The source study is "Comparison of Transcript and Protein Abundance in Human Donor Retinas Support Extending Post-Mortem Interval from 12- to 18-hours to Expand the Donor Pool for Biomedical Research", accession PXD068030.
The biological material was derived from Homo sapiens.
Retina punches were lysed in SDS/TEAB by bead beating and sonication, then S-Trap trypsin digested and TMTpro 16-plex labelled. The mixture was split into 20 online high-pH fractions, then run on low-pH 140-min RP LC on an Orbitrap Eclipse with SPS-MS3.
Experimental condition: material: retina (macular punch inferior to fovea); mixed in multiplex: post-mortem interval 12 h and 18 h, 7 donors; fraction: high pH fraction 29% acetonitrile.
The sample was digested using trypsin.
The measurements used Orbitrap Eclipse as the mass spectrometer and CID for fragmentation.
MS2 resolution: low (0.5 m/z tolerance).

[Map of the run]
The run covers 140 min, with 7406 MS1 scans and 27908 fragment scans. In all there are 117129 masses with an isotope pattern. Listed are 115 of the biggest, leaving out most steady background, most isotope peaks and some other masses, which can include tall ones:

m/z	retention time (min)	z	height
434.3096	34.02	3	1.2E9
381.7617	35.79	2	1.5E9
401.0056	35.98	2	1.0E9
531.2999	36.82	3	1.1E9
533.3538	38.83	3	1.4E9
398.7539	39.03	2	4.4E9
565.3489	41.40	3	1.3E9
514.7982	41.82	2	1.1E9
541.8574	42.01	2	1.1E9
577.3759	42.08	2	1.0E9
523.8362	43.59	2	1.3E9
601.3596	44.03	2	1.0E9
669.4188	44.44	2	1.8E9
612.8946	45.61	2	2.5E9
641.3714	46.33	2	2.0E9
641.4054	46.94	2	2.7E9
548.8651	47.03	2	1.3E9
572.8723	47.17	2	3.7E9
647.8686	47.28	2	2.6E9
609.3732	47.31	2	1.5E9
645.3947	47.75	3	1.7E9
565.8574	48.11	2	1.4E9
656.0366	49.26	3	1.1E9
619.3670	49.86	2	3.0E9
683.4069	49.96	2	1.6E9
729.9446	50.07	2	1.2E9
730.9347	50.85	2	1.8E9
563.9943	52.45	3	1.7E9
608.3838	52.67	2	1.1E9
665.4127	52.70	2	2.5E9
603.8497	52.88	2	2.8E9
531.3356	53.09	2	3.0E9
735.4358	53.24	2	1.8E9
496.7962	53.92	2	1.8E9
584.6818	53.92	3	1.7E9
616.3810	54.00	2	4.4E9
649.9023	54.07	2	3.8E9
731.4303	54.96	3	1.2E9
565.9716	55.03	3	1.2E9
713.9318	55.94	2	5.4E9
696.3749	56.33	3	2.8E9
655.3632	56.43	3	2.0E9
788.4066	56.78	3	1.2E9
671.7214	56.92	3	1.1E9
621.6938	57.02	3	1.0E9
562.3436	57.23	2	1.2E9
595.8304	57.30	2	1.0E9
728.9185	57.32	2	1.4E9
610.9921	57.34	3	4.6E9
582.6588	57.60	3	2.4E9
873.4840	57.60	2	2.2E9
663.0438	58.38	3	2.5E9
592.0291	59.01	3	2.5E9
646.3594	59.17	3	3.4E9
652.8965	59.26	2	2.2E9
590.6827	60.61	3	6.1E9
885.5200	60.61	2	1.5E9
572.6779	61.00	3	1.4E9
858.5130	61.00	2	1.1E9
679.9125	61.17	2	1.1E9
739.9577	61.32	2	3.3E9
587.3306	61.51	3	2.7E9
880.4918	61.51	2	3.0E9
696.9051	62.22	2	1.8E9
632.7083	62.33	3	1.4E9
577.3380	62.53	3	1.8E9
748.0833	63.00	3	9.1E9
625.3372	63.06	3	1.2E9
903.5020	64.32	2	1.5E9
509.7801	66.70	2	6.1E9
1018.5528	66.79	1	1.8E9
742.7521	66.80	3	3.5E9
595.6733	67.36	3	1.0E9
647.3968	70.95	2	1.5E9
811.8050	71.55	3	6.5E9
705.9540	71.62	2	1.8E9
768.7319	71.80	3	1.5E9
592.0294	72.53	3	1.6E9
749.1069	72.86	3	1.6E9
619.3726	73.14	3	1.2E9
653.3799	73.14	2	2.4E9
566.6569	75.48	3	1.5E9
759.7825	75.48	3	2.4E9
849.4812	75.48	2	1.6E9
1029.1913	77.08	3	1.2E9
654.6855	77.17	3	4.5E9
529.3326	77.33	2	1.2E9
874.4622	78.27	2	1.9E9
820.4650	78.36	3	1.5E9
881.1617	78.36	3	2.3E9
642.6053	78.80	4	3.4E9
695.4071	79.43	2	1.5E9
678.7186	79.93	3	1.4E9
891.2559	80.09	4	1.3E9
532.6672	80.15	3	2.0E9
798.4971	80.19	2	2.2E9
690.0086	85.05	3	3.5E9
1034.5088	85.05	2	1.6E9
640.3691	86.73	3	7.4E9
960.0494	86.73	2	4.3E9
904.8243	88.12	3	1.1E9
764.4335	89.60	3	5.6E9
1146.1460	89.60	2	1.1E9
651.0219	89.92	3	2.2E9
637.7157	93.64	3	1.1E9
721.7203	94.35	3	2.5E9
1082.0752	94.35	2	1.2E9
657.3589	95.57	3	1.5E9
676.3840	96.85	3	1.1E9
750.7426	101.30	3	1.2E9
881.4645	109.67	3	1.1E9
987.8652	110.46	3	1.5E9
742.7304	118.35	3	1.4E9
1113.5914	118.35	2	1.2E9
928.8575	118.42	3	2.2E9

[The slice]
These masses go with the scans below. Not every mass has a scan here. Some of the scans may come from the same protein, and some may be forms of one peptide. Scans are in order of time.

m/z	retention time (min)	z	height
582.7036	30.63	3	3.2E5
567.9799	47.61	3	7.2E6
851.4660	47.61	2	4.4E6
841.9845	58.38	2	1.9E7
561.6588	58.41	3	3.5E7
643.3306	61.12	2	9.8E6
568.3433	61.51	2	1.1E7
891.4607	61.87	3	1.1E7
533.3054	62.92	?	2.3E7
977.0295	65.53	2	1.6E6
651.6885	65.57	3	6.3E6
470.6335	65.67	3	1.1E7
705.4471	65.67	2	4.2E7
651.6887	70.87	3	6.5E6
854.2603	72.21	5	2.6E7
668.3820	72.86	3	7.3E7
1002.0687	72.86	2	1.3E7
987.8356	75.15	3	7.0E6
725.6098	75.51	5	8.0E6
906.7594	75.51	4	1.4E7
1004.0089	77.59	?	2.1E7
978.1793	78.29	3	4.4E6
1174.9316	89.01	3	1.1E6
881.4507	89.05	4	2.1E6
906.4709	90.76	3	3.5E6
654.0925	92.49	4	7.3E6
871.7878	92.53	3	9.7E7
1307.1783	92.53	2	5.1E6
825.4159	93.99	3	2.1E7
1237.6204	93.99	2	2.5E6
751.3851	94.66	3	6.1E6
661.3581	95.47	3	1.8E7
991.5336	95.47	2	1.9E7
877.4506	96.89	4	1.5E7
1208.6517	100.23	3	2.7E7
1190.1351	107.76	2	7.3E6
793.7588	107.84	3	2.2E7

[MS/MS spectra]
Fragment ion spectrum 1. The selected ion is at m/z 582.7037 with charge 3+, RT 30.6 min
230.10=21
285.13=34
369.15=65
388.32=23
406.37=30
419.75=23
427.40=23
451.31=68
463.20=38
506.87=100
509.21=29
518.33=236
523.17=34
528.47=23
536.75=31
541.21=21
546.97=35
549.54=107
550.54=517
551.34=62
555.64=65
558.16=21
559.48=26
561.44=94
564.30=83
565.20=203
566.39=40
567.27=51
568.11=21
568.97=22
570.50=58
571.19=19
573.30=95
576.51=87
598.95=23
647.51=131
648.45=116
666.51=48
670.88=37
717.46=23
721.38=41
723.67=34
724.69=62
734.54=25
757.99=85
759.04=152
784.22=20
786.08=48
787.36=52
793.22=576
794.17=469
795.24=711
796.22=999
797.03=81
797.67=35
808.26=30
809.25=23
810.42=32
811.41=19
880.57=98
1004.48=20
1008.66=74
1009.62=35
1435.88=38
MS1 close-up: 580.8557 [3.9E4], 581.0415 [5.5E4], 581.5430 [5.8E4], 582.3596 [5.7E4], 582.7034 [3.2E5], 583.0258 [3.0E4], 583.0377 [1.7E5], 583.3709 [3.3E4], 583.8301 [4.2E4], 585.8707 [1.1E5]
Leading candidate: [TMTpro]-TK[TMTpro]SSSPVK[TMTpro]
Probability correct: 90%
Source protein: Microtubule-associated protein 1B (MAP1B, P46821)
Ions assigned: y2+ or b5++ (550.54); y3+ (647.51); b4++ (506.87); y1+ (451.31); y7++ (670.88); b1+ (406.37); y4+ (734.54); b6++ (598.95); y4-NH3+ (717.46)

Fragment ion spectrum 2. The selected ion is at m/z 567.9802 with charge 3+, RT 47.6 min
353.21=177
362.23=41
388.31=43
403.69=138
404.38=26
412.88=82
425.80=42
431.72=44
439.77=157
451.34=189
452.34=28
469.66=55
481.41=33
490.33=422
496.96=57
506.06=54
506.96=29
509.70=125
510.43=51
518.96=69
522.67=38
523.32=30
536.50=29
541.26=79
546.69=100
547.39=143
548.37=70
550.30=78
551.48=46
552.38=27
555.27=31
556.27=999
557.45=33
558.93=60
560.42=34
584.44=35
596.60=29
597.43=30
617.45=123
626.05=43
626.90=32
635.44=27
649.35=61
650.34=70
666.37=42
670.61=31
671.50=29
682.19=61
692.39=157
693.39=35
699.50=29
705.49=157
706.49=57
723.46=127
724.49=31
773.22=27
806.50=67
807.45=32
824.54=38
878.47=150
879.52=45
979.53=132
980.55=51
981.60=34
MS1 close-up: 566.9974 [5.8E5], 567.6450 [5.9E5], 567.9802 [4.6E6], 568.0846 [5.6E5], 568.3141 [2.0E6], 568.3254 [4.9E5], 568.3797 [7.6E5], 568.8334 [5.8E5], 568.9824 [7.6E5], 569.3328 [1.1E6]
Leading candidate: [TMTpro]-MQQWTGTNK[TMTpro]
Probability correct: 99%
Source protein: Microtubule-associated protein 1B (MAP1B, P46821)
Ions assigned: b5++ (490.33); y1+ (451.34); y4-H2O++ (353.21); b4++ (439.77); b3+ (692.39); y4-H2O+ (705.49); b4+ (878.47); y2-H2O+ or b2-NH3+ (547.39); y5-H2O++ (403.69); b5+ (979.53); y4+ (723.46); b6-H2O++ (509.70); b8-H2O++ (617.45); y5++ (412.88); y4-H2O+ M+1 (706.49); b5+ M+1 (980.55); b4+ M+1 (879.52); y3+ (666.37); y4++ (362.23); y5+ (824.54); b3+ M+1 (693.39); y4+ M+1 (724.49); y1+ M+1 (452.34)

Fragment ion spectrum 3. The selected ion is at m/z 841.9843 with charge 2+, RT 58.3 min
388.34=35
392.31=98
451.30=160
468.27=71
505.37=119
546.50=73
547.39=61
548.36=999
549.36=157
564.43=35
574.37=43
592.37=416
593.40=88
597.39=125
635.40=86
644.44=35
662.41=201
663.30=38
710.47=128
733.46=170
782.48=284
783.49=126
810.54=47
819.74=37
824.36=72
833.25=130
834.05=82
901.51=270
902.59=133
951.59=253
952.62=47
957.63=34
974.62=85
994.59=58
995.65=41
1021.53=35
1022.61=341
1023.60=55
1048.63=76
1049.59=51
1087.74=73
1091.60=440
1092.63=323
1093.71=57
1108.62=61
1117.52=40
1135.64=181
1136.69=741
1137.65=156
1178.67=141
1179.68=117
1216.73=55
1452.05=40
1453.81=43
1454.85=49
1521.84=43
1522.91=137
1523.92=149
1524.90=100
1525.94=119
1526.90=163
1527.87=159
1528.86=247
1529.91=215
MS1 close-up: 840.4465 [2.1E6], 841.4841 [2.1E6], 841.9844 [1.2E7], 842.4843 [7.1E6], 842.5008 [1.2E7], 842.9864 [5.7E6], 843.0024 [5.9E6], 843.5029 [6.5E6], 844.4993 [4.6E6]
Leading candidate: [TMTpro]-SISPPDFSPK[TMTpro]
Probability correct: 99%
Source protein: Microtubule-associated protein 1B (MAP1B, P46821)
Ions assigned: y2+ (548.36); y7+ (1091.60); b3+ (592.37); y7+ M+1 (1092.63); y4+ (782.48); b6+ (901.51); b8+ (1135.64); y1+ (451.30); y2+ M+1 (549.36); y8+ (1178.67); b6+ M+1 (902.59); precursor-H2O++ (833.25); y4+ M+1 (783.49); b2+ (505.37); y8+ M+1 (1179.68); b1+ (392.31); b3+ M+1 (593.40); y3+ (635.40); b7+ (1048.63); y7++ (546.50); y6+ (994.59); b7+ M+1 (1049.59); b3-H2O+ (574.37); y6+ M+1 (995.65); b8-H2O+ (1117.52); a3+ (564.43)

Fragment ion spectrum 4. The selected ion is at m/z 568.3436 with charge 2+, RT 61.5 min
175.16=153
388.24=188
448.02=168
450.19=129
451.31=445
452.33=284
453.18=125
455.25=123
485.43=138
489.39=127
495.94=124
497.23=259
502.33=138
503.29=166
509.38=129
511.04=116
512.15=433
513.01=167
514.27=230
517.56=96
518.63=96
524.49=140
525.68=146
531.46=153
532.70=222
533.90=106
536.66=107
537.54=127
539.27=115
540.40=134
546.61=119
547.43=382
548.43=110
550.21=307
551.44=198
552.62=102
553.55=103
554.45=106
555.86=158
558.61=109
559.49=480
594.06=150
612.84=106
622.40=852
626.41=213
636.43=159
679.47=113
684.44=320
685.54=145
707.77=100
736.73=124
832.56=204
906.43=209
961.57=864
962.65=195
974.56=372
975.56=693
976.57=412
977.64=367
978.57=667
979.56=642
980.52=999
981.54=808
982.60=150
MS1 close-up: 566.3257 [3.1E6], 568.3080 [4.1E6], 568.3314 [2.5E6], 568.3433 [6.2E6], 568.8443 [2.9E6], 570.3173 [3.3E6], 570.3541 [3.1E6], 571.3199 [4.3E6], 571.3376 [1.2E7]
Leading candidate: [TMTpro]-FGIPIER
Probability correct: 25%
Could also be: [TMTpro]-FGLPLER [10%]
The I/L forms fit the peaks equally well.
Source protein: Alanine--tRNA ligase, cytoplasmic (AARS1, P49588) (or a close relative), if the peptide is right
Ions assigned, assuming the first: b6+ (961.57); b3+ (622.40); precursor-H2O++ (559.49); y6+ (684.44); b1+ (452.33); y4+ (514.27); b5+ (832.56); b6+ M+1 (962.65); y1+ (175.16); y6+ M+1 (685.54); b2+ (509.38)

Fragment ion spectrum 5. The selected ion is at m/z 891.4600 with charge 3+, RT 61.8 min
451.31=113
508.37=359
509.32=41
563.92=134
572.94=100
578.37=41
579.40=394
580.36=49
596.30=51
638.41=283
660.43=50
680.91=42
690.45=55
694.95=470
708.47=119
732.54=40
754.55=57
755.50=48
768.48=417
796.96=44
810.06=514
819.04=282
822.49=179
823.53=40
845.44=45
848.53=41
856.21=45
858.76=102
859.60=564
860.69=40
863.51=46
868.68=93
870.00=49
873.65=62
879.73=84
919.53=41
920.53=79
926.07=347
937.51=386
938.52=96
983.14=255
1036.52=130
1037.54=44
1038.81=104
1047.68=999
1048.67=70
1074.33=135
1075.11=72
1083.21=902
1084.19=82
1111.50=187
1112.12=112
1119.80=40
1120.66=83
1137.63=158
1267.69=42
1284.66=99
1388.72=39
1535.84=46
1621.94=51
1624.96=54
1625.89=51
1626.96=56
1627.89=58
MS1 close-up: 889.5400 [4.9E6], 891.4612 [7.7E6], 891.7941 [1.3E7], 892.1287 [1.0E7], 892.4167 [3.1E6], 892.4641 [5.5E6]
Leading candidate: [TMTpro]-MHSPQTSAMLFTVDNEAGK[TMTpro]
Probability correct: 99%
Source protein: Alanine--tRNA ligase, cytoplasmic (AARS1, P49588)
Ions assigned: b16++ (1047.68); b17++ (1083.21); b13-H2O++ (859.60); b12-H2O++ (810.06); b10++ (694.95); b11++ (768.48); y3+ (579.40); y6+ (937.51); y2+ (508.37); b14++ (926.07); b9++ (638.41); b12++ (819.04); b15++ (983.14); b18++ (1111.50); y5+ (822.49); y8+ (1137.63); b17-H2O++ (1074.33); b8-H2O++ (563.92); y7+ (1036.52); y4+ (708.47); y1+ (451.31); b16-H2O++ (1038.81); b8++ (572.94); y9+ (1284.66); y6+ M+1 (938.52); b13++ (868.68); y8-NH3+ (1120.66); y6-NH3+ (920.53); b3+ (660.43); y3+ M+1 (580.36); b11+ (1535.84); y7+ M+1 (1037.54); y9-NH3+ (1267.69); y2+ M+1 (509.32); y6-H2O+ (919.53); y5+ M+1 (823.53); b10+ (1388.72)

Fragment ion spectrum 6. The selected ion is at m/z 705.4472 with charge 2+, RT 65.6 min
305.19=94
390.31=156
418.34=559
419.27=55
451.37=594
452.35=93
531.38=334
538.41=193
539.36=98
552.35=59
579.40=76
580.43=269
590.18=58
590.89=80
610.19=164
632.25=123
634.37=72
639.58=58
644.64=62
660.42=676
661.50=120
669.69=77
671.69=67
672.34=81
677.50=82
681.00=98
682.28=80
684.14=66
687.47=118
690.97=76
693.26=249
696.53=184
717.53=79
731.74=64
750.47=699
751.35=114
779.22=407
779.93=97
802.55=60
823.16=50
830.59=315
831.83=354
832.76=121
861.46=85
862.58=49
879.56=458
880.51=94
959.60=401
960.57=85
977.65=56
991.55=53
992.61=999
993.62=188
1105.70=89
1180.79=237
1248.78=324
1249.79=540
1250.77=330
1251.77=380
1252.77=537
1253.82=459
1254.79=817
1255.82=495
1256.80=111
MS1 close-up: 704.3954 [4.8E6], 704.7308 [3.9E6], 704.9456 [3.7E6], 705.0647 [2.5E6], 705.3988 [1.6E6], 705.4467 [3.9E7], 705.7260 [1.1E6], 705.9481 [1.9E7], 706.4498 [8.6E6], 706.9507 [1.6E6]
Leading candidate: [TMTpro]-ILEGLEK[TMTpro]
Probability correct: 99%
Source protein: Microtubule-associated protein 1B (MAP1B, P46821) (or a close relative)
Ions assigned: y6+ (992.61); y4+ (750.47); b3+ (660.42); y1+ (451.37); b1+ (418.34); y5+ (879.56); b6+ (959.60); b2+ (531.38); b5+ (830.59); y2+ (580.43); y6+ M+1 (993.62); precursor-H2O++ (696.53); a1+ (390.31); b3+ M+1 (661.50); y4+ M+1 (751.35); y5+ M+1 (880.51); y1+ M+1 (452.35); b6+ M+1 (960.57); y5-H2O+ (861.46); b4+ (717.53); a5+ (802.55); b1+ M+1 (419.27)

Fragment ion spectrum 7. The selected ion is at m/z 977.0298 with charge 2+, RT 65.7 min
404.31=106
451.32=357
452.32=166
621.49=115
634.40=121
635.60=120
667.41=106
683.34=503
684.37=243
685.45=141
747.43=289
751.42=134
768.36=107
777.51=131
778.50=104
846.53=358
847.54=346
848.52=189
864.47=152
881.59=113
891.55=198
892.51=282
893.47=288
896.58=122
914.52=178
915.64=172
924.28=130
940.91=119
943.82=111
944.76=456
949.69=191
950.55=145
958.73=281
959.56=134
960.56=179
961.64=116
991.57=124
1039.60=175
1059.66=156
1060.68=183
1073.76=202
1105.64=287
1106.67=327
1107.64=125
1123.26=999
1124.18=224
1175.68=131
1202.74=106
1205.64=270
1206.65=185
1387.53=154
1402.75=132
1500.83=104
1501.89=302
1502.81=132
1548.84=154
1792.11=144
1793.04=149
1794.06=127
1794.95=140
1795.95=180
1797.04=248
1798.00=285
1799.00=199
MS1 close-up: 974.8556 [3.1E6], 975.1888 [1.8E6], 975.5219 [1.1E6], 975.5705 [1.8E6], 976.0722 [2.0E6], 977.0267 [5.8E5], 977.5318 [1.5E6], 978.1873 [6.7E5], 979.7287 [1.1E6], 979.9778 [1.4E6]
Leading candidate: [TMTpro]-DMSLYASLTSEK[TMTpro]
Probability correct: 90%
Source protein: Microtubule-associated protein 1B (MAP1B, P46821)
Ions assigned: y1+ (451.32); b5+ (914.52); y7+ (1039.60); y5-NH3+ (864.47); b4+ (751.42); y10+ (1402.75); b5-H2O+ (896.58); y5+ (881.59); y4+ (768.36); y8+ (1202.74); y3+ (667.41)

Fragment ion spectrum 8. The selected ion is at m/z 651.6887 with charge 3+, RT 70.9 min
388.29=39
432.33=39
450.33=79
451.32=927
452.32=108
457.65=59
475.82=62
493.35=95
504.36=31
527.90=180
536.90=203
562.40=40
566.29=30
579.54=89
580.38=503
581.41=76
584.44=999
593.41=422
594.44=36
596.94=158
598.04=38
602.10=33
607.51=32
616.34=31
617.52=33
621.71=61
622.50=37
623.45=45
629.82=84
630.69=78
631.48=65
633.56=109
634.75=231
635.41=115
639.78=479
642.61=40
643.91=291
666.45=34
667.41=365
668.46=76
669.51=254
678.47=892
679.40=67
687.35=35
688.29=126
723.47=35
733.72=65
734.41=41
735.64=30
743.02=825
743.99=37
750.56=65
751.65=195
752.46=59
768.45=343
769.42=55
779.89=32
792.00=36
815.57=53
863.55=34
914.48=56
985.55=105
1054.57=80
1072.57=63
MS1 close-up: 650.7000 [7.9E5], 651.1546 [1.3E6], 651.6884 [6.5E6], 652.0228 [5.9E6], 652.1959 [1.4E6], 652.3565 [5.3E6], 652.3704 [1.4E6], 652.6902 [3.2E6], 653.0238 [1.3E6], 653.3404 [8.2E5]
The same neutral mass as scan 7, in a different charge state, but 5 min later. Shared peaks include that scan's b5+, y1+, y3+ and y4+.
Leading candidate: [TMTpro]-DMSLYASLTSEK[TMTpro]
Probability correct: 99%
Source protein: Microtubule-associated protein 1B (MAP1B, P46821)
Ions assigned: b8-H2O++ (584.44); y1+ (451.32); b10-H2O++ (678.47); b11-H2O++ (743.02); y2+ (580.38); b8++ (593.41); y3+ (667.41); y4+ (768.45); b9++ (643.91); b9-H2O++ (634.75); b7++ (536.90); b7-H2O++ (527.90); y1+ M+1 (452.32); b6+ (985.55); b6++ (493.35); b7-H2O+ (1054.57); y2+ M+1 (581.41); y3+ M+1 (668.46); b7+ (1072.57); b5+ (914.48); y4+ M+1 (769.42); y2-H2O+ (562.40); b10++ (687.35); y5-H2O+ (863.55)

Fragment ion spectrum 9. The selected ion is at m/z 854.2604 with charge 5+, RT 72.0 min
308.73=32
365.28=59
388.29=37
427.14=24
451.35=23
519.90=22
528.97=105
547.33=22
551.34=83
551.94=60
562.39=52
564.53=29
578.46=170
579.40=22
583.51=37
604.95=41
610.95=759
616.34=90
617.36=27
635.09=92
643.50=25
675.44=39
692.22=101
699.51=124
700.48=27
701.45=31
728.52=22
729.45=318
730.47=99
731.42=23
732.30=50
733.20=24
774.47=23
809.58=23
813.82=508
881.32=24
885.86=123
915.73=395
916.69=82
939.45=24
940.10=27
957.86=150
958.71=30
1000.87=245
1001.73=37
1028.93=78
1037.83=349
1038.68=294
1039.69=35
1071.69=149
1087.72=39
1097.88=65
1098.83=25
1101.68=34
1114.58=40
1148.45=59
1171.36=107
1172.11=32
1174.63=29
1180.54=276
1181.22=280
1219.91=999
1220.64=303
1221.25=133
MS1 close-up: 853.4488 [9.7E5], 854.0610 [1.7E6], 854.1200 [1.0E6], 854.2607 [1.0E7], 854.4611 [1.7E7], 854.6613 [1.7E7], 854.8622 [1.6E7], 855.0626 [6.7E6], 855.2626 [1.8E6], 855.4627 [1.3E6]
Leading candidate: [TMTpro]-SSHLPTEVIEK[TMTpro]PPAVPVSFEFSDAK[TMTpro]DENER
Probability correct: 99%
Source protein: Microtubule-associated protein 1B (MAP1B, P46821)
Ions assigned: y19++ (1219.91); y19+++ (813.82); b11++ (915.73); y15++ (1037.83); b4+ (729.45); y26+++ (1180.54); y21+++ (1000.87); b8++ (578.46); y20+++ (957.86); y23+++ (1071.69); b10++ (699.51); y18++ (1171.36); b7++ (528.97); y15+++ (692.22); b4+ M+1 (730.47); b9++ (635.09); b3+ (616.34); b15++ (1097.88); b4++ (365.28); b3++ (308.73); b3+ M+1 (617.36); y13++ (939.45); a2+ (451.35); y4+ (547.33)

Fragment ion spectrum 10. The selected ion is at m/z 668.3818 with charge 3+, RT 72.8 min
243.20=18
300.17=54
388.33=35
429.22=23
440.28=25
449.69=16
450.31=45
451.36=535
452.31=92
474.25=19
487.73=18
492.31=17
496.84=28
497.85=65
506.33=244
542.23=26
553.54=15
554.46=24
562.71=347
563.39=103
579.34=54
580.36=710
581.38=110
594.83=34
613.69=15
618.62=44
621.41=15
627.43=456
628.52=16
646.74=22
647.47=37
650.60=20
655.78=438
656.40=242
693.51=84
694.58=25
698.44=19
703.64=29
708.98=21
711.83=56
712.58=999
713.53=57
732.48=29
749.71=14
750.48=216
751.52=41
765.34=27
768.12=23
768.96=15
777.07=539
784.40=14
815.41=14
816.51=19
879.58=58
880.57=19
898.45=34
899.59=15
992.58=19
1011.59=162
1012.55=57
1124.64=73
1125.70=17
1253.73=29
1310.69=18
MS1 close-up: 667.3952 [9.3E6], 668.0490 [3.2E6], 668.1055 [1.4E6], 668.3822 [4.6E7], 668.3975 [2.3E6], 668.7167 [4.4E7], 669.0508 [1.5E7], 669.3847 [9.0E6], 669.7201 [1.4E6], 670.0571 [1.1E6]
Compared with scan 6, this peptide measures about 593.24 Da heavier. Shared peaks include that scan's y1+, y2+, y4+, y5+ and y6+. Moved by the same mass: that scan's b1+ to 1011.59 (b6+ here), b2+ to 1124.64 (b7+ here), b3+ to 1253.73 (b8+ here), b4+ to 1310.69 (b9+ here).
Leading candidate: [TMTpro]-STQYNILEGLEK[TMTpro]
Probability correct: 99%
Source protein: Microtubule-associated protein 1B (MAP1B, P46821)
Ions assigned: b10++ (712.58); y2+ (580.36); b11++ (777.07); y1+ (451.36); b8++ (627.43); b9++ (655.78); b7++ (562.71); b6++ (506.33); y4+ (750.48); b6+ (1011.59); y2+ M+1 (581.38); y1+ M+1 (452.31); y3+ (693.51); b7+ (1124.64); y5+ (879.58); b6+ M+1 (1012.55); y4+ M+1 (751.52); b5+ (898.45); y4-H2O+ (732.48); b10-H2O++ (703.64); b8+ (1253.73); y6++ (496.84); y5++ (440.28); y3+ M+1 (694.58); b11-H2O++ (768.12); y6+ (992.58); y5+ M+1 (880.57); b9+ (1310.69); b7+ M+1 (1125.70); b5+ M+1 (899.59); b3+ (621.41); b4+ (784.40)

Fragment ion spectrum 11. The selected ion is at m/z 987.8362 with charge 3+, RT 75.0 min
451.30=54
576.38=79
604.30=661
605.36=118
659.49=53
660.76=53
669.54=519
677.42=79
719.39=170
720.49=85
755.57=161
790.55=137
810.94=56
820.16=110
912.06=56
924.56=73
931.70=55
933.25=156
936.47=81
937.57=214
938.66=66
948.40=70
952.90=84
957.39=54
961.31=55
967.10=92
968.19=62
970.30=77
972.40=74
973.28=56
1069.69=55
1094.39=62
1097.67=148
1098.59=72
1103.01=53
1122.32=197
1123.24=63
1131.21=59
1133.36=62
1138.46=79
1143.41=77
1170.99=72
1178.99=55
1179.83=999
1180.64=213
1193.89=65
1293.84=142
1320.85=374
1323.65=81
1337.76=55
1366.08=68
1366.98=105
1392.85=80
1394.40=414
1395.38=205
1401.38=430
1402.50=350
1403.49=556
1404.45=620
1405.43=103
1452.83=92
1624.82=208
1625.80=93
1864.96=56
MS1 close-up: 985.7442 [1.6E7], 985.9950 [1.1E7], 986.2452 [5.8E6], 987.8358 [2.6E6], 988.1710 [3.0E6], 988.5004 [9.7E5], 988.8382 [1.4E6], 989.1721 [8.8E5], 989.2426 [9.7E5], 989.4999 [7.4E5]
Leading candidate: [TMTpro]-ASLTLFC[Carbamidomethyl]PEEGDWK[TMTpro]N[Deamidated]SNLDR
Probability correct: 85%
Could also be: [TMTpro]-ASLTLFC[Carbamidomethyl]PEEGDWK[TMTpro]NSN[Deamidated]LDR [10%]
Too few site-determining ions to place the modification firmly.
Source protein: Microtubule-associated protein 1B (MAP1B, P46821)
Ions assigned, assuming the first: b15++ (1179.83); y5+ (604.30); y8++ (669.54); b19++ (1394.40); b6+ (937.57); b12+ (1624.82); b14++ (1122.32); y6+ (719.39); y10++ or b11++ (755.57); y13++ (933.25); b7+ (1097.67); y19++ (1293.84); b5+ (790.55); y5+ M+1 (605.36); y11++ (820.16); b12+ M+1 (1625.80); y9+ or b10+ (1452.83); y6+ M+1 (720.49); b9+ (1323.65); b4+ (677.42); b3+ (576.38); b7+ M+1 (1098.59); b6+ M+1 (938.66); y17++ (1193.89); y13+ (1864.96); y11-H2O++ (810.94); y8+ (1337.76); a7+ (1069.69); b4-H2O+ (659.49)

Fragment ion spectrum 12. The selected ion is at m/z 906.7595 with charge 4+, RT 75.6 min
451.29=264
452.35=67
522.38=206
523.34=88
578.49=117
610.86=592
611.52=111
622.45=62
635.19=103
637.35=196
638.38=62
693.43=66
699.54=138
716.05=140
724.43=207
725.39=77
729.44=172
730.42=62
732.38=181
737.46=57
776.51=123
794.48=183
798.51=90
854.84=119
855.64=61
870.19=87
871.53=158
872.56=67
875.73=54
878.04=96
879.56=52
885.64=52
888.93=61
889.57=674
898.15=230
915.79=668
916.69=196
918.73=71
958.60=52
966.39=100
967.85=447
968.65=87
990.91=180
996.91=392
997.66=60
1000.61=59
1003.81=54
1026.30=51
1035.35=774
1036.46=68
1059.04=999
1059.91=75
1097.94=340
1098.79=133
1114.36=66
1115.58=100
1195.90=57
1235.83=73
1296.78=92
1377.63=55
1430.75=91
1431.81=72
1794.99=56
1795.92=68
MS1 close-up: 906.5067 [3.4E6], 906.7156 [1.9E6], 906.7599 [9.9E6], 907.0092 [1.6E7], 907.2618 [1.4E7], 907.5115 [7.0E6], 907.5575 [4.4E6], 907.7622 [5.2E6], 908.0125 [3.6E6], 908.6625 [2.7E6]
Relative to scan 9, this peptide measures about 643.26 Da lighter. Shared peaks include scan 9's b4+, b8++, b9++, b10++, b11++ and b15++. Shifted by that mass, divided by the ion's charge: that scan's y15++ to 716.05 (y10++ here), y19++ to 898.15 (y14++ here).
Leading candidate: [TMTpro]-SSHLPTEVIEK[TMTpro]PPAVPVSFEFSDAK[TMTpro]
Probability correct: 99%
Source protein: Microtubule-associated protein 1B (MAP1B, P46821)
Ions assigned: b24+++ (1059.04); b23+++ (1035.35); b11++ (915.79); b21+++ (967.85); b22+++ (996.91); b15++ (1097.94); y1+ (451.29); y14++ (898.15); y4+ (724.43); y2+ (522.38); y3+ (637.35); b15+++ (732.38); b4+ (729.44); y5+ (871.53); y10++ (716.05); b10++ (699.54); b8++ (578.49); b9++ (635.19); y10+ (1430.75); a5+ (798.51); y2+ M+1 (523.34); y4+ M+1 (725.39); y10+ M+1 (1431.81); y14+ M+1 (1795.92); y1+ M+1 (452.35); y5+ M+1 (872.56); y15++ (1114.36); b4+ M+1 (730.42); y3+ M+1 (638.38); y14-H2O++ (888.93); y6+ (1000.61); b17++ (1195.90); y14+ (1794.99)

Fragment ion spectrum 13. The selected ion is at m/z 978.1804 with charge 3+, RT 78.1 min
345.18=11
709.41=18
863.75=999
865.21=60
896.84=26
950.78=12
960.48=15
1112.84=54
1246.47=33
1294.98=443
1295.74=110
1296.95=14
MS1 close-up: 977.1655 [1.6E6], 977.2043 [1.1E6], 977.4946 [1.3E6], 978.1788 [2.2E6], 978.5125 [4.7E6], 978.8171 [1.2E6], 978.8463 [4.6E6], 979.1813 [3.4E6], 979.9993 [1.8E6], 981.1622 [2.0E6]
Leading candidate: SSAVPPGLPVYLDLC[Carbamidomethyl]YIPNHSNSK[TMTpro]
Probability correct: 60%
Source protein: Microtubule-associated protein 1B (MAP1B, P46821), if the peptide is right
Ions assigned: y20+++ (863.75); y20++ (1294.98); y16++ (1112.84); y19++ (1246.47); y21+++ (896.84); b8+ (709.41); b4+ (345.18)

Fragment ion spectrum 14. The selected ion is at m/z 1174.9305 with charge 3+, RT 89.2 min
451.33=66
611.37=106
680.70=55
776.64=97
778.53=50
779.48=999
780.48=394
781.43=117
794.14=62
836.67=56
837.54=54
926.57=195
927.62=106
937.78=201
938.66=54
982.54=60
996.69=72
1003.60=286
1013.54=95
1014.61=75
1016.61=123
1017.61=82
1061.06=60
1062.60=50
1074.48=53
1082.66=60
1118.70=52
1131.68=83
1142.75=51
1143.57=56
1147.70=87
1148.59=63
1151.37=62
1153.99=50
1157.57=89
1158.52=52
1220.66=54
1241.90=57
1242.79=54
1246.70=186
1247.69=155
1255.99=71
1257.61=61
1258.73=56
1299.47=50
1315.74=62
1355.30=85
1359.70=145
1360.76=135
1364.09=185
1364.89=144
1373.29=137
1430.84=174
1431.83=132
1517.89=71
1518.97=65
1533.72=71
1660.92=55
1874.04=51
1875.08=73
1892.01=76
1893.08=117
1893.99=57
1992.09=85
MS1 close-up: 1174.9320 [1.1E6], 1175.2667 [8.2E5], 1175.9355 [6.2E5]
Leading candidate: [TMTpro]-QQDLNIMVLASSSTVVM[Oxidation]QDESFPAC[Carbamidomethyl]K[TMTpro]
Probability correct: 99%
Source protein: Microtubule-associated protein 1B (MAP1B, P46821)
Ions assigned: y4+ (779.48); y4+ M+1 (780.48); y15++ (1003.60); b15-H2O++ (937.78); y5+ (926.57); b8+ (1246.70); b10+ (1430.84); b8+ M+1 (1247.69); b9+ (1359.70); b9+ M+1 (1360.76); b10+ M+1 (1431.83); b6+ (1016.61); y2+ (611.37); y5+ M+1 (927.62); y6+ (1013.54); b7+ (1147.70); b6+ M+1 (1017.61); b15+ (1892.01); y6+ M+1 (1014.61); b15-NH3+ (1875.08); b11+ (1517.89); y1+ (451.33); b11+ M+1 (1518.97); b7+ M+1 (1148.59); y8+ (1257.61); y17++ (1082.66); y8+ M+1 (1258.73); b15-H2O+ (1874.04); y7+ (1142.75); b21++ (1299.47)

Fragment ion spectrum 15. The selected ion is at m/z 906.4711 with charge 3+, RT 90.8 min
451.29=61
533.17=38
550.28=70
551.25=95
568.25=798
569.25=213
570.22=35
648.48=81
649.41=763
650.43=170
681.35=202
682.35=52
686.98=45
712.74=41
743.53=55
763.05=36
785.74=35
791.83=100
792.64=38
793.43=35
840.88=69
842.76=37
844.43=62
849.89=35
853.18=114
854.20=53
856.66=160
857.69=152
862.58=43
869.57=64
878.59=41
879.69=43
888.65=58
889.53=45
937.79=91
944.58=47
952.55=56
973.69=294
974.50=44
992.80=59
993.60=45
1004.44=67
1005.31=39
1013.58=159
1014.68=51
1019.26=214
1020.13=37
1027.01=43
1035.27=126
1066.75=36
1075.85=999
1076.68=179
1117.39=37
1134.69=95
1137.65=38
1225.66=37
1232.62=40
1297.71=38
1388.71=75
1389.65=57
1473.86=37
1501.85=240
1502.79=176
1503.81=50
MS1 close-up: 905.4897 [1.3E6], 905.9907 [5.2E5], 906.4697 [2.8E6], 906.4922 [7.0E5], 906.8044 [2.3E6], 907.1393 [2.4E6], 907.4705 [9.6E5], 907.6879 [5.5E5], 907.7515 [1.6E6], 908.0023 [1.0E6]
Leading candidate: [TMTpro]-SSAVPPGLPVYLDLC[Carbamidomethyl]YIPNHSN
Probability correct: 90%
Source protein: Microtubule-associated protein 1B (MAP1B, P46821)
Ions assigned: b17++ (1075.85); y5+ (568.25); b4+ (649.41); b16++ (1019.26); y5+ M+1 (569.25); y6+ (681.35); b4+ M+1 (650.43); b8+ (1013.58); y18++ (1035.27); y14++ (853.18); b13-H2O++ (791.83); y5-NH3+ (551.25); b15++ or y16++ (937.79); y8+ (1004.44); y7+ (844.43); a2+ (451.29); b12++ (743.53); y6+ M+1 (682.35); b8+ M+1 (1014.68); b11++ (686.98); y10+ (1232.62); y8+ M+1 (1005.31)

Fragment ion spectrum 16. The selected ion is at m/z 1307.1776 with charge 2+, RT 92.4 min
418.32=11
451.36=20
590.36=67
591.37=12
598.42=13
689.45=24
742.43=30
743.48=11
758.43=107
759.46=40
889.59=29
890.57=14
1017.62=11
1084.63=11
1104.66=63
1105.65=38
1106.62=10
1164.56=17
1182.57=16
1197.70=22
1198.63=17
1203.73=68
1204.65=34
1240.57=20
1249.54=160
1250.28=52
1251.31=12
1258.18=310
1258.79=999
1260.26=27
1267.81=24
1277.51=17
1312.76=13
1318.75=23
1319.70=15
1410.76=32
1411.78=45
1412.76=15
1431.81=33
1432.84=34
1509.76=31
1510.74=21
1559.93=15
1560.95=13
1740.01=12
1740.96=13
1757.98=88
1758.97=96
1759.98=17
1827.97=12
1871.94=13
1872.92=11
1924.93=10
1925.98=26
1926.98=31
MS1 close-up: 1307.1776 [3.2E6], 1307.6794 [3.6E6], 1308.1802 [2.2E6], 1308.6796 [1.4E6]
Leading candidate: [TMTpro]-LGDVS[Phospho]PTQIDVSQFGSFK[TMTpro]
Probability correct: 98%
Source protein: Microtubule-associated protein 1B (MAP1B, P46821)
Ions assigned: precursor-H3PO4++ (1258.18); b5-H3PO4+ (758.43); y13+ M+1 (1758.97); y13+ (1757.98); y8+ (1203.73); b3+ (590.36); y7+ (1104.66); b11-H3PO4+ (1411.78); b5-H3PO4+ M+1 (759.46); y7+ M+1 (1105.65); y10+ M+1 (1432.84); y8+ M+1 (1204.65); y10+ (1431.81); b10+ (1410.76); y15-H3PO4+ M+1 (1926.98); b11+ (1509.76); y4+ (742.43); y5+ (889.59); y15-H3PO4+ (1925.98); a9+ (1267.81); b4+ (689.45); y9+ (1318.75); b9-H3PO4+ (1197.70); b11+ M+1 (1510.74); y1+ (451.36); b8-H2O+ (1164.56); b9-H3PO4+ M+1 (1198.63); b8+ (1182.57); y9+ M+1 (1319.70); b11-H3PO4+ M+1 (1412.76); y5+ M+1 (890.57); b14+ (1871.94); y2+ (598.42); b10-H3PO4+ (1312.76); b3+ M+1 (591.37); y13-H2O+ (1740.01); y6+ (1017.62); b14+ M+1 (1872.92); y4+ M+1 (743.48); b1+ (418.32); b8-H3PO4+ (1084.63)

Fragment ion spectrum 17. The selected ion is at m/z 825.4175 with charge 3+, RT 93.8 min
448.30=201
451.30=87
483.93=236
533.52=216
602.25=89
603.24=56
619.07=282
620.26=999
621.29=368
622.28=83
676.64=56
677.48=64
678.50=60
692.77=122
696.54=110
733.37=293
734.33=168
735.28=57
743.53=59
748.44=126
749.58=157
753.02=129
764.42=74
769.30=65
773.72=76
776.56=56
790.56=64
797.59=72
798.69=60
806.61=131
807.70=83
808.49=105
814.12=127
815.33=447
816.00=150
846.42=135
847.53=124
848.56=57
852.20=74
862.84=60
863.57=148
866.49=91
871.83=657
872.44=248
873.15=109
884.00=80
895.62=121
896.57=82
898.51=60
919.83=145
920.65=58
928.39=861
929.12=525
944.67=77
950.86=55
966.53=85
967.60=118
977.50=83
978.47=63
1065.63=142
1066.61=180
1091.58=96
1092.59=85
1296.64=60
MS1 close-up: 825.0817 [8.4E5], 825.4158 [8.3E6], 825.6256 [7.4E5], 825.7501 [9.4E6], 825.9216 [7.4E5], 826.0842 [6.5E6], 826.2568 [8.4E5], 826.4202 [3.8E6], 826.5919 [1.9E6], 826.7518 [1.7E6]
Leading candidate: [TMTpro]-GDSALFAVNGFNMLIN[Deamidated]GGSER
Probability correct: 85%
Source protein: Microtubule-associated protein 1B (MAP1B, P46821)
Ions assigned: y6+ (620.26); b15++ (928.39); b14++ (871.83); b13++ (815.33); y6+ M+1 (621.29); y7+ (733.37); b10++ (619.07); y4+ (448.30); y7+ M+1 (734.33); b12++ (749.58); b8+ (1065.63); y8+ (846.42); b5+ (748.44); b6+ (895.62); y13-H2O++ (696.54); y10+ (1091.58); y6-H2O+ (602.25); b7+ (966.53); y10+ M+1 (1092.59); y9+ (977.50); b6+ M+1 (896.57); y15++ (790.56); y9+ M+1 (978.47)

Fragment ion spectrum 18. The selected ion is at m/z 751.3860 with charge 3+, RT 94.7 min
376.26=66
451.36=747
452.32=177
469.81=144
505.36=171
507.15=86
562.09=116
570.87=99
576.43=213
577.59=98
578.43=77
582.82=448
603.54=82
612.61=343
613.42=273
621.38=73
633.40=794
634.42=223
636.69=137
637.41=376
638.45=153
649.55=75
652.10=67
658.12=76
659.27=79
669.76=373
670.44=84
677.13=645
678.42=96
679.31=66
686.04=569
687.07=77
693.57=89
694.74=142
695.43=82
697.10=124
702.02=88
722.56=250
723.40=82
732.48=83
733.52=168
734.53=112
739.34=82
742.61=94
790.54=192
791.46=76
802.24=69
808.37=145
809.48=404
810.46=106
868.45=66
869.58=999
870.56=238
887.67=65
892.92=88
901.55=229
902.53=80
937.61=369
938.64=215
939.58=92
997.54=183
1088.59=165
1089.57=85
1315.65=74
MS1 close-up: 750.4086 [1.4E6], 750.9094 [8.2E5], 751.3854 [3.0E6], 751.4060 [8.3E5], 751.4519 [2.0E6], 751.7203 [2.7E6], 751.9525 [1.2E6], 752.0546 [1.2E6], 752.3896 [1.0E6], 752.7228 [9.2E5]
Compared with scan 11, the neutral mass is about 709.35 Da lighter. Shared peaks include scan 11's b3+, b5+ and b6+.
Leading candidate: [TMTpro]-ASLTLFC[Trioxidation]PEEGDWK[TMTpro]
Probability correct: 90%
Source protein: Microtubule-associated protein 1B (MAP1B, P46821)
Ions assigned: y1+ (451.36); y7++ (582.82); y4+ (809.48); y2+ (637.41); b6+ (937.61); b10++ (722.56); b13++ (901.55); b3+ (576.43); b5+ (790.54); y1+ M+1 (452.32); b7+ (1088.59); y2+ M+1 (638.45); b12++ (808.37); y4+ M+1 (810.46); b3+ M+1 (577.59); b7+ M+1 (1089.57); y8+ (1315.65); b1+ (376.26)

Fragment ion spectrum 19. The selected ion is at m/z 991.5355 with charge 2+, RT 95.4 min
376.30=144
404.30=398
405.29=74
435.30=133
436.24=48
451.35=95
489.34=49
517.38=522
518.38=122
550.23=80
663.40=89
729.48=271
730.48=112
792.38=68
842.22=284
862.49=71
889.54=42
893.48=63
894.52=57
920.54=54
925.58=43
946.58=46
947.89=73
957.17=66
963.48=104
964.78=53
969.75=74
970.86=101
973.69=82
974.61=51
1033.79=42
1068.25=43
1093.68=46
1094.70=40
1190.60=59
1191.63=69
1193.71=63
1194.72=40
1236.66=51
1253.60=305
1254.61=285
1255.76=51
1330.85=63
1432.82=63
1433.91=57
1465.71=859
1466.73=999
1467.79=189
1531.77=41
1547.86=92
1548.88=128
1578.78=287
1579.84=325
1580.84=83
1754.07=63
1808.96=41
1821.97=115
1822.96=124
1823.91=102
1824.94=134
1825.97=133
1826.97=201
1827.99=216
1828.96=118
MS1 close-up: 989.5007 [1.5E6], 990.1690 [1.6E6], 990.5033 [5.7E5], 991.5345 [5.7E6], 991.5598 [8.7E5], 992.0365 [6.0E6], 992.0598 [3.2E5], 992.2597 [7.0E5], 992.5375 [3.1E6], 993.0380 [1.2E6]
Leading candidate: [TMTpro]-VIPDC[Carbamidomethyl]SLTLEDFLR
Probability correct: 99%
Source protein: PHD finger protein 24 (PHF24, Q9UPV7)
Ions assigned: y12+ (1465.71); b2+ (517.38); b1+ (404.30); y13+ M+1 (1579.84); y10+ (1253.60); y13+ (1578.78); y10+ M+1 (1254.61); b4+ (729.48); a1+ (376.30); y3+ (435.30); b2+ M+1 (518.38); b4+ M+1 (730.48); b11+ (1547.86); y4+ (550.23); b1+ M+1 (405.29); y6+ (792.38); y7+ (893.48); b10+ (1432.82); b8+ (1190.60); b10+ M+1 (1433.91); y10-NH3+ (1236.66); a2+ (489.34); y3+ M+1 (436.24); y9+ (1093.68); b5+ (889.54); y9+ M+1 (1094.70)

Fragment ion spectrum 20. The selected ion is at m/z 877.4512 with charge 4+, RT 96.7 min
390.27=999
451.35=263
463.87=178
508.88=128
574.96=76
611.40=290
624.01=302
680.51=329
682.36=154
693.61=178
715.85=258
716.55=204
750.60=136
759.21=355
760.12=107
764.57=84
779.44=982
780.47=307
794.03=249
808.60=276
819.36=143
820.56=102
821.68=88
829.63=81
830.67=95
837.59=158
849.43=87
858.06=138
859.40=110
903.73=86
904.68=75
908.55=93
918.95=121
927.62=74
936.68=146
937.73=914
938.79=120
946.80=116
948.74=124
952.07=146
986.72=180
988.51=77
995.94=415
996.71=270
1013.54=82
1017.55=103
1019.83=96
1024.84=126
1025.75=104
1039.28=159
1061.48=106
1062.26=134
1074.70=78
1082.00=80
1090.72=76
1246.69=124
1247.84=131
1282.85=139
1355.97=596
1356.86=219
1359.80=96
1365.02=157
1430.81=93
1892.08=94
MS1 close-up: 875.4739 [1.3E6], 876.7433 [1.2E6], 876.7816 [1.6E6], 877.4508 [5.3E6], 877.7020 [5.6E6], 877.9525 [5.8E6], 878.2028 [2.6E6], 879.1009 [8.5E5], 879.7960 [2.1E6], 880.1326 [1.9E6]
Against scan 14, the neutral mass is about 15.99 Da lighter. Recurring here: that scan's b8+, b10+, b15+, y1+, y2+, y4+ and y6+. Moved by the same mass, divided by the ion's charge: scan 14's y17++ to 1074.70.
Leading candidate: [TMTpro]-QQDLNIMVLASSSTVVMQDESFPAC[Carbamidomethyl]K[TMTpro]
Probability correct: 99%
Source protein: Microtubule-associated protein 1B (MAP1B, P46821)
Ions assigned: y4++ (390.27); y4+ (779.44); b15-H2O++ (937.73); b22-H2O++ (1355.97); y15++ or b16++ (995.94); y10++ (759.21); b9++ (680.51); y4+ M+1 (780.47); b8++ (624.01); y2+ (611.40); y11++ (808.60); y1+ (451.35); y5++ (463.87); y9++ (693.61); y16++ (1039.28); b13-H2O++ (837.59); b22++ (1365.02); y3+ (682.36); y14++ (952.07); y12++ (858.06); b20++ (1247.84); b8+ (1246.69); b15++ (946.80); b17++ (1061.48); b9+ or y22++ (1359.80); b15+ (1892.08); y13++ or y5-H2O+ (908.55); b10+ (1430.81); b5+ (903.73); y6+ (1013.54); y17++ (1074.70); a6+ (988.51)

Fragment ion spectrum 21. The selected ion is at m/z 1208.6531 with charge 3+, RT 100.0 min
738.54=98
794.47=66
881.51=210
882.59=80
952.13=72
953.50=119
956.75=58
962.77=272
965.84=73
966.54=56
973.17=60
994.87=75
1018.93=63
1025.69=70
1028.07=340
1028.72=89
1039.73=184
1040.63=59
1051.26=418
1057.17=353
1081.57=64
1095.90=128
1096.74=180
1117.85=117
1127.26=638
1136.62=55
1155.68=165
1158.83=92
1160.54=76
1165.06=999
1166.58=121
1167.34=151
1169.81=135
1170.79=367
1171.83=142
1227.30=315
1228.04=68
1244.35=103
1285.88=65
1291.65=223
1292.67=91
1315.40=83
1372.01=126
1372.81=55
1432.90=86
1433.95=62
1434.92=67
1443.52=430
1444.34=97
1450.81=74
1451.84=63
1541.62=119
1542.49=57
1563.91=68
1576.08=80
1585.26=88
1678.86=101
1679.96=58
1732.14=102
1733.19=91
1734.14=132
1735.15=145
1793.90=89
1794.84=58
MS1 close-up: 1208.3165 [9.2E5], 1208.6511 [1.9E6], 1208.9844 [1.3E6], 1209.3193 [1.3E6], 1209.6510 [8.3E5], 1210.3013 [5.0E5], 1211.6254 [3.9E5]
Leading candidate: [TMTpro]-LSFSMQSSLELNGMTGADVADVPPPLPLK[TMTpro] as its M+1 isotope
Probability correct: 35%
Could also be: [TMTpro]-VAQTEFDRQAEVTRLLLEGISSTHVNHLR [5%]
The fragments do not clearly separate these candidates.
Source protein: Dedicator of cytokinesis protein 1 (DOCK1, Q14185), if the peptide is right
Ions assigned, assuming the first: y8+ (1165.06); y18-H2O++ (1039.73); b8-NH3+ (1155.68); y20++ (1169.81); y15+ (1793.90); y11-NH3+ (1432.90); b15++ (965.84); b9+ (1285.88); y11-NH3+ M+1 (1433.95); y15+ M+1 (1794.84)

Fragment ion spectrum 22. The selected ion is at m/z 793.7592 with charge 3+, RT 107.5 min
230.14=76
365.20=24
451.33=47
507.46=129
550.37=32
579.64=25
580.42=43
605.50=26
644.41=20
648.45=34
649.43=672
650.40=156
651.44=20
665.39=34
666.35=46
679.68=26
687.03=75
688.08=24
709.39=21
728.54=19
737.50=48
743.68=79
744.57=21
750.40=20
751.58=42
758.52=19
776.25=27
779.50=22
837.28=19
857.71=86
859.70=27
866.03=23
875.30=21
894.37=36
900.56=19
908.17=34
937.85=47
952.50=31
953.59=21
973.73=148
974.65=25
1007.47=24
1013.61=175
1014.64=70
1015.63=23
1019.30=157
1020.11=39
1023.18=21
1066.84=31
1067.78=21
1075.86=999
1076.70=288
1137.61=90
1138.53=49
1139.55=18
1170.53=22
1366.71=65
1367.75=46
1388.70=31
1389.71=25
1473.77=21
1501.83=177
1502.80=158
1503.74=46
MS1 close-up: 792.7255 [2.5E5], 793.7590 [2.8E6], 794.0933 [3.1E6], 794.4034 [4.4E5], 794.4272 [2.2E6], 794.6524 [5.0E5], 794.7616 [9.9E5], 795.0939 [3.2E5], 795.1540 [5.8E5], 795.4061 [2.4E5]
Relative to scan 15, this peptide measures about 338.14 Da lighter. Shared peaks include that scan's b4+, b8+, b11++, b12++, b16++ and b17++. Shifted by that mass: scan 15's y5+ to 230.14 (y2+ here), y8+ to 666.35 (y5+ here), y10+ to 894.37 (y7+ here).
Leading candidate: [TMTpro]-SSAVPPGLPVYLDLC[Carbamidomethyl]YIPN
Probability correct: 99%
Source protein: Microtubule-associated protein 1B (MAP1B, P46821)
Ions assigned: b17++ (1075.86); b4+ (649.43); b8+ (1013.61); b16++ (1019.30); b4+ M+1 (650.40); b8++ (507.46); b14++ (857.71); b12++ (743.68); y2+ (230.14); b11++ (687.03); b8+ M+1 (1014.64); y11+ (1366.71); a2+ (451.33); y5+ (666.35); y11+ M+1 (1367.75); y7+ (894.37); b3+ (550.37); b10++ (605.50); y8+ (1007.47); y9+ (1170.53); y6+ (779.50); b7+ (900.56)

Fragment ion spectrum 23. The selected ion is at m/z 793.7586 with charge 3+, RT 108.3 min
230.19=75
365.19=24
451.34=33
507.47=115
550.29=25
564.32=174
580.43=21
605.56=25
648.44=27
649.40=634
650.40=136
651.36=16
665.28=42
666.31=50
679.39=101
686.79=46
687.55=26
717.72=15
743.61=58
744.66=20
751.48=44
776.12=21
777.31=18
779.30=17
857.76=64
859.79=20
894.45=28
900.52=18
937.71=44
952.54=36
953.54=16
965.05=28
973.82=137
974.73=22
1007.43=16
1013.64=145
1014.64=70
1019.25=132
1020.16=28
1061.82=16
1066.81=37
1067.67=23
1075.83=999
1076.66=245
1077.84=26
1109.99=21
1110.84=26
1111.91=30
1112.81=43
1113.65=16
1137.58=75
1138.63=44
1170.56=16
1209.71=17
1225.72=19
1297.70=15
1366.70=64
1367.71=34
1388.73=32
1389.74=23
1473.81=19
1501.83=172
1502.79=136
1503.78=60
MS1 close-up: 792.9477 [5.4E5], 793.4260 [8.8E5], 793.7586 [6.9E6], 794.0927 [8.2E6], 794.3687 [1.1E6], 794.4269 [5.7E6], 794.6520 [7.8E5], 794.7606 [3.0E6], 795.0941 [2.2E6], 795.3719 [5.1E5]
Same precursor as scan 22. Recurring here: scan 22's b14++, b16++, b17++, y2+, y5+, y7+, y9+ and y11+.
Leading candidate: [TMTpro]-SSAVPPGLPVYLDLC[Carbamidomethyl]YIPN
Probability correct: 99%
Source protein: Microtubule-associated protein 1B (MAP1B, P46821)
Ions assigned: b17++ (1075.83); b4+ (649.40); b8+ (1013.64); b4+ M+1 (650.40); b16++ (1019.25); b8++ (507.47); y2+ (230.19); b8+ M+1 (1014.64); b14++ (857.76); y11+ (1366.70); b12++ (743.61); y5+ (666.31); b15++ (937.71); y11+ M+1 (1367.71); a2+ (451.34); y7+ (894.45); b10++ (605.56); b3+ (550.29); b7+ (900.52); b10+ (1209.71); y9+ (1170.56)

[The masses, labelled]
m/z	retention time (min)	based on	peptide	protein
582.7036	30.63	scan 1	[TMTpro]-TK[TMTpro]SSSPVK[TMTpro]	MAP1B
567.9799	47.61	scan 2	[TMTpro]-MQQWTGTNK[TMTpro]	MAP1B
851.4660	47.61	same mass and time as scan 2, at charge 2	[TMTpro]-MQQWTGTNK[TMTpro]	MAP1B
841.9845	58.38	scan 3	[TMTpro]-SISPPDFSPK[TMTpro]	MAP1B
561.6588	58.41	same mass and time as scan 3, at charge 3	[TMTpro]-SISPPDFSPK[TMTpro]	MAP1B
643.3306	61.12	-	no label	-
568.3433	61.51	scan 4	[TMTpro]-FGIPIER (only a guess)	AARS1 (or a close relative), if the peptide is right
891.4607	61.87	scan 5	[TMTpro]-MHSPQTSAMLFTVDNEAGK[TMTpro]	AARS1
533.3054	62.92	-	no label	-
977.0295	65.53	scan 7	[TMTpro]-DMSLYASLTSEK[TMTpro]	MAP1B
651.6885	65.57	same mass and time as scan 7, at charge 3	[TMTpro]-DMSLYASLTSEK[TMTpro]	MAP1B
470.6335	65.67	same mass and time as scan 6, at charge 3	[TMTpro]-ILEGLEK[TMTpro]	MAP1B (or a close relative)
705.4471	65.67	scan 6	[TMTpro]-ILEGLEK[TMTpro]	MAP1B (or a close relative)
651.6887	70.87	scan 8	[TMTpro]-DMSLYASLTSEK[TMTpro]	MAP1B
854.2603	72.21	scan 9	[TMTpro]-SSHLPTEVIEK[TMTpro]PPAVPVSFEFSDAK[TMTpro]DENER	MAP1B
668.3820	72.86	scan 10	[TMTpro]-STQYNILEGLEK[TMTpro]	MAP1B
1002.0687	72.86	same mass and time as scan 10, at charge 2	[TMTpro]-STQYNILEGLEK[TMTpro]	MAP1B
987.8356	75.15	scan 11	[TMTpro]-ASLTLFC[Carbamidomethyl]PEEGDWK[TMTpro]N[Deamidated]SNLDR (site uncertain)	MAP1B
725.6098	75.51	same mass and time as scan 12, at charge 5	[TMTpro]-SSHLPTEVIEK[TMTpro]PPAVPVSFEFSDAK[TMTpro]	MAP1B
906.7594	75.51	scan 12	[TMTpro]-SSHLPTEVIEK[TMTpro]PPAVPVSFEFSDAK[TMTpro]	MAP1B
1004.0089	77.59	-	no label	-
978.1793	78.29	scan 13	SSAVPPGLPVYLDLC[Carbamidomethyl]YIPNHSNSK[TMTpro] (uncertain)	MAP1B, if the peptide is right
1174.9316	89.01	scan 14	[TMTpro]-QQDLNIMVLASSSTVVM[Oxidation]QDESFPAC[Carbamidomethyl]K[TMTpro]	MAP1B
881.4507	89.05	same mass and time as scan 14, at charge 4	[TMTpro]-QQDLNIMVLASSSTVVM[Oxidation]QDESFPAC[Carbamidomethyl]K[TMTpro]	MAP1B
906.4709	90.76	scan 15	[TMTpro]-SSAVPPGLPVYLDLC[Carbamidomethyl]YIPNHSN	MAP1B
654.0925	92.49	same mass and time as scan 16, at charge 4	[TMTpro]-LGDVS[Phospho]PTQIDVSQFGSFK[TMTpro]	MAP1B
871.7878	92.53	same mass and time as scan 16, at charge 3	[TMTpro]-LGDVS[Phospho]PTQIDVSQFGSFK[TMTpro]	MAP1B
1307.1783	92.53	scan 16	[TMTpro]-LGDVS[Phospho]PTQIDVSQFGSFK[TMTpro]	MAP1B
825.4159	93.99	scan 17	[TMTpro]-GDSALFAVNGFNMLIN[Deamidated]GGSER	MAP1B
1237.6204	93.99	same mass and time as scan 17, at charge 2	[TMTpro]-GDSALFAVNGFNMLIN[Deamidated]GGSER	MAP1B
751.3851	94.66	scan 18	[TMTpro]-ASLTLFC[Trioxidation]PEEGDWK[TMTpro]	MAP1B
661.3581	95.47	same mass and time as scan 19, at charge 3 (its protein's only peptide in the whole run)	[TMTpro]-VIPDC[Carbamidomethyl]SLTLEDFLR	PHF24 (rests on one peptide)
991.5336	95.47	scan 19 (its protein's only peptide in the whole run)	[TMTpro]-VIPDC[Carbamidomethyl]SLTLEDFLR	PHF24 (rests on one peptide)
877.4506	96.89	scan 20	[TMTpro]-QQDLNIMVLASSSTVVMQDESFPAC[Carbamidomethyl]K[TMTpro]	MAP1B
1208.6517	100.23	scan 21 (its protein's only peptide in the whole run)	[TMTpro]-LSFSMQSSLELNGMTGADVADVPPPLPLK[TMTpro] as its M+1 isotope (only a guess)	DOCK1, if the peptide is right (rests on one peptide)
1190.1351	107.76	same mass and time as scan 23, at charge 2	[TMTpro]-SSAVPPGLPVYLDLC[Carbamidomethyl]YIPN	MAP1B
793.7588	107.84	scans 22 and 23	[TMTpro]-SSAVPPGLPVYLDLC[Carbamidomethyl]YIPN	MAP1B

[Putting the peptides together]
- Scans 1, 2, 3, 6, 7, 8, 9, 10, 11, 12, 14, 15, 16, 17, 18, 20, 22 and 23: 15 peptides of Microtubule-associated protein 1B (MAP1B, P46821). These scans cover residues 184-203, 270-290, 438-446, 493-504, 1345-1374, 1497-1514, 1618-1627, 1758-1769, 2252-2259, 2347-2368 and 2440-2465 of its 2468 residues. 1 of the peptides could also come from a close relative. Scan 13 may belong here too.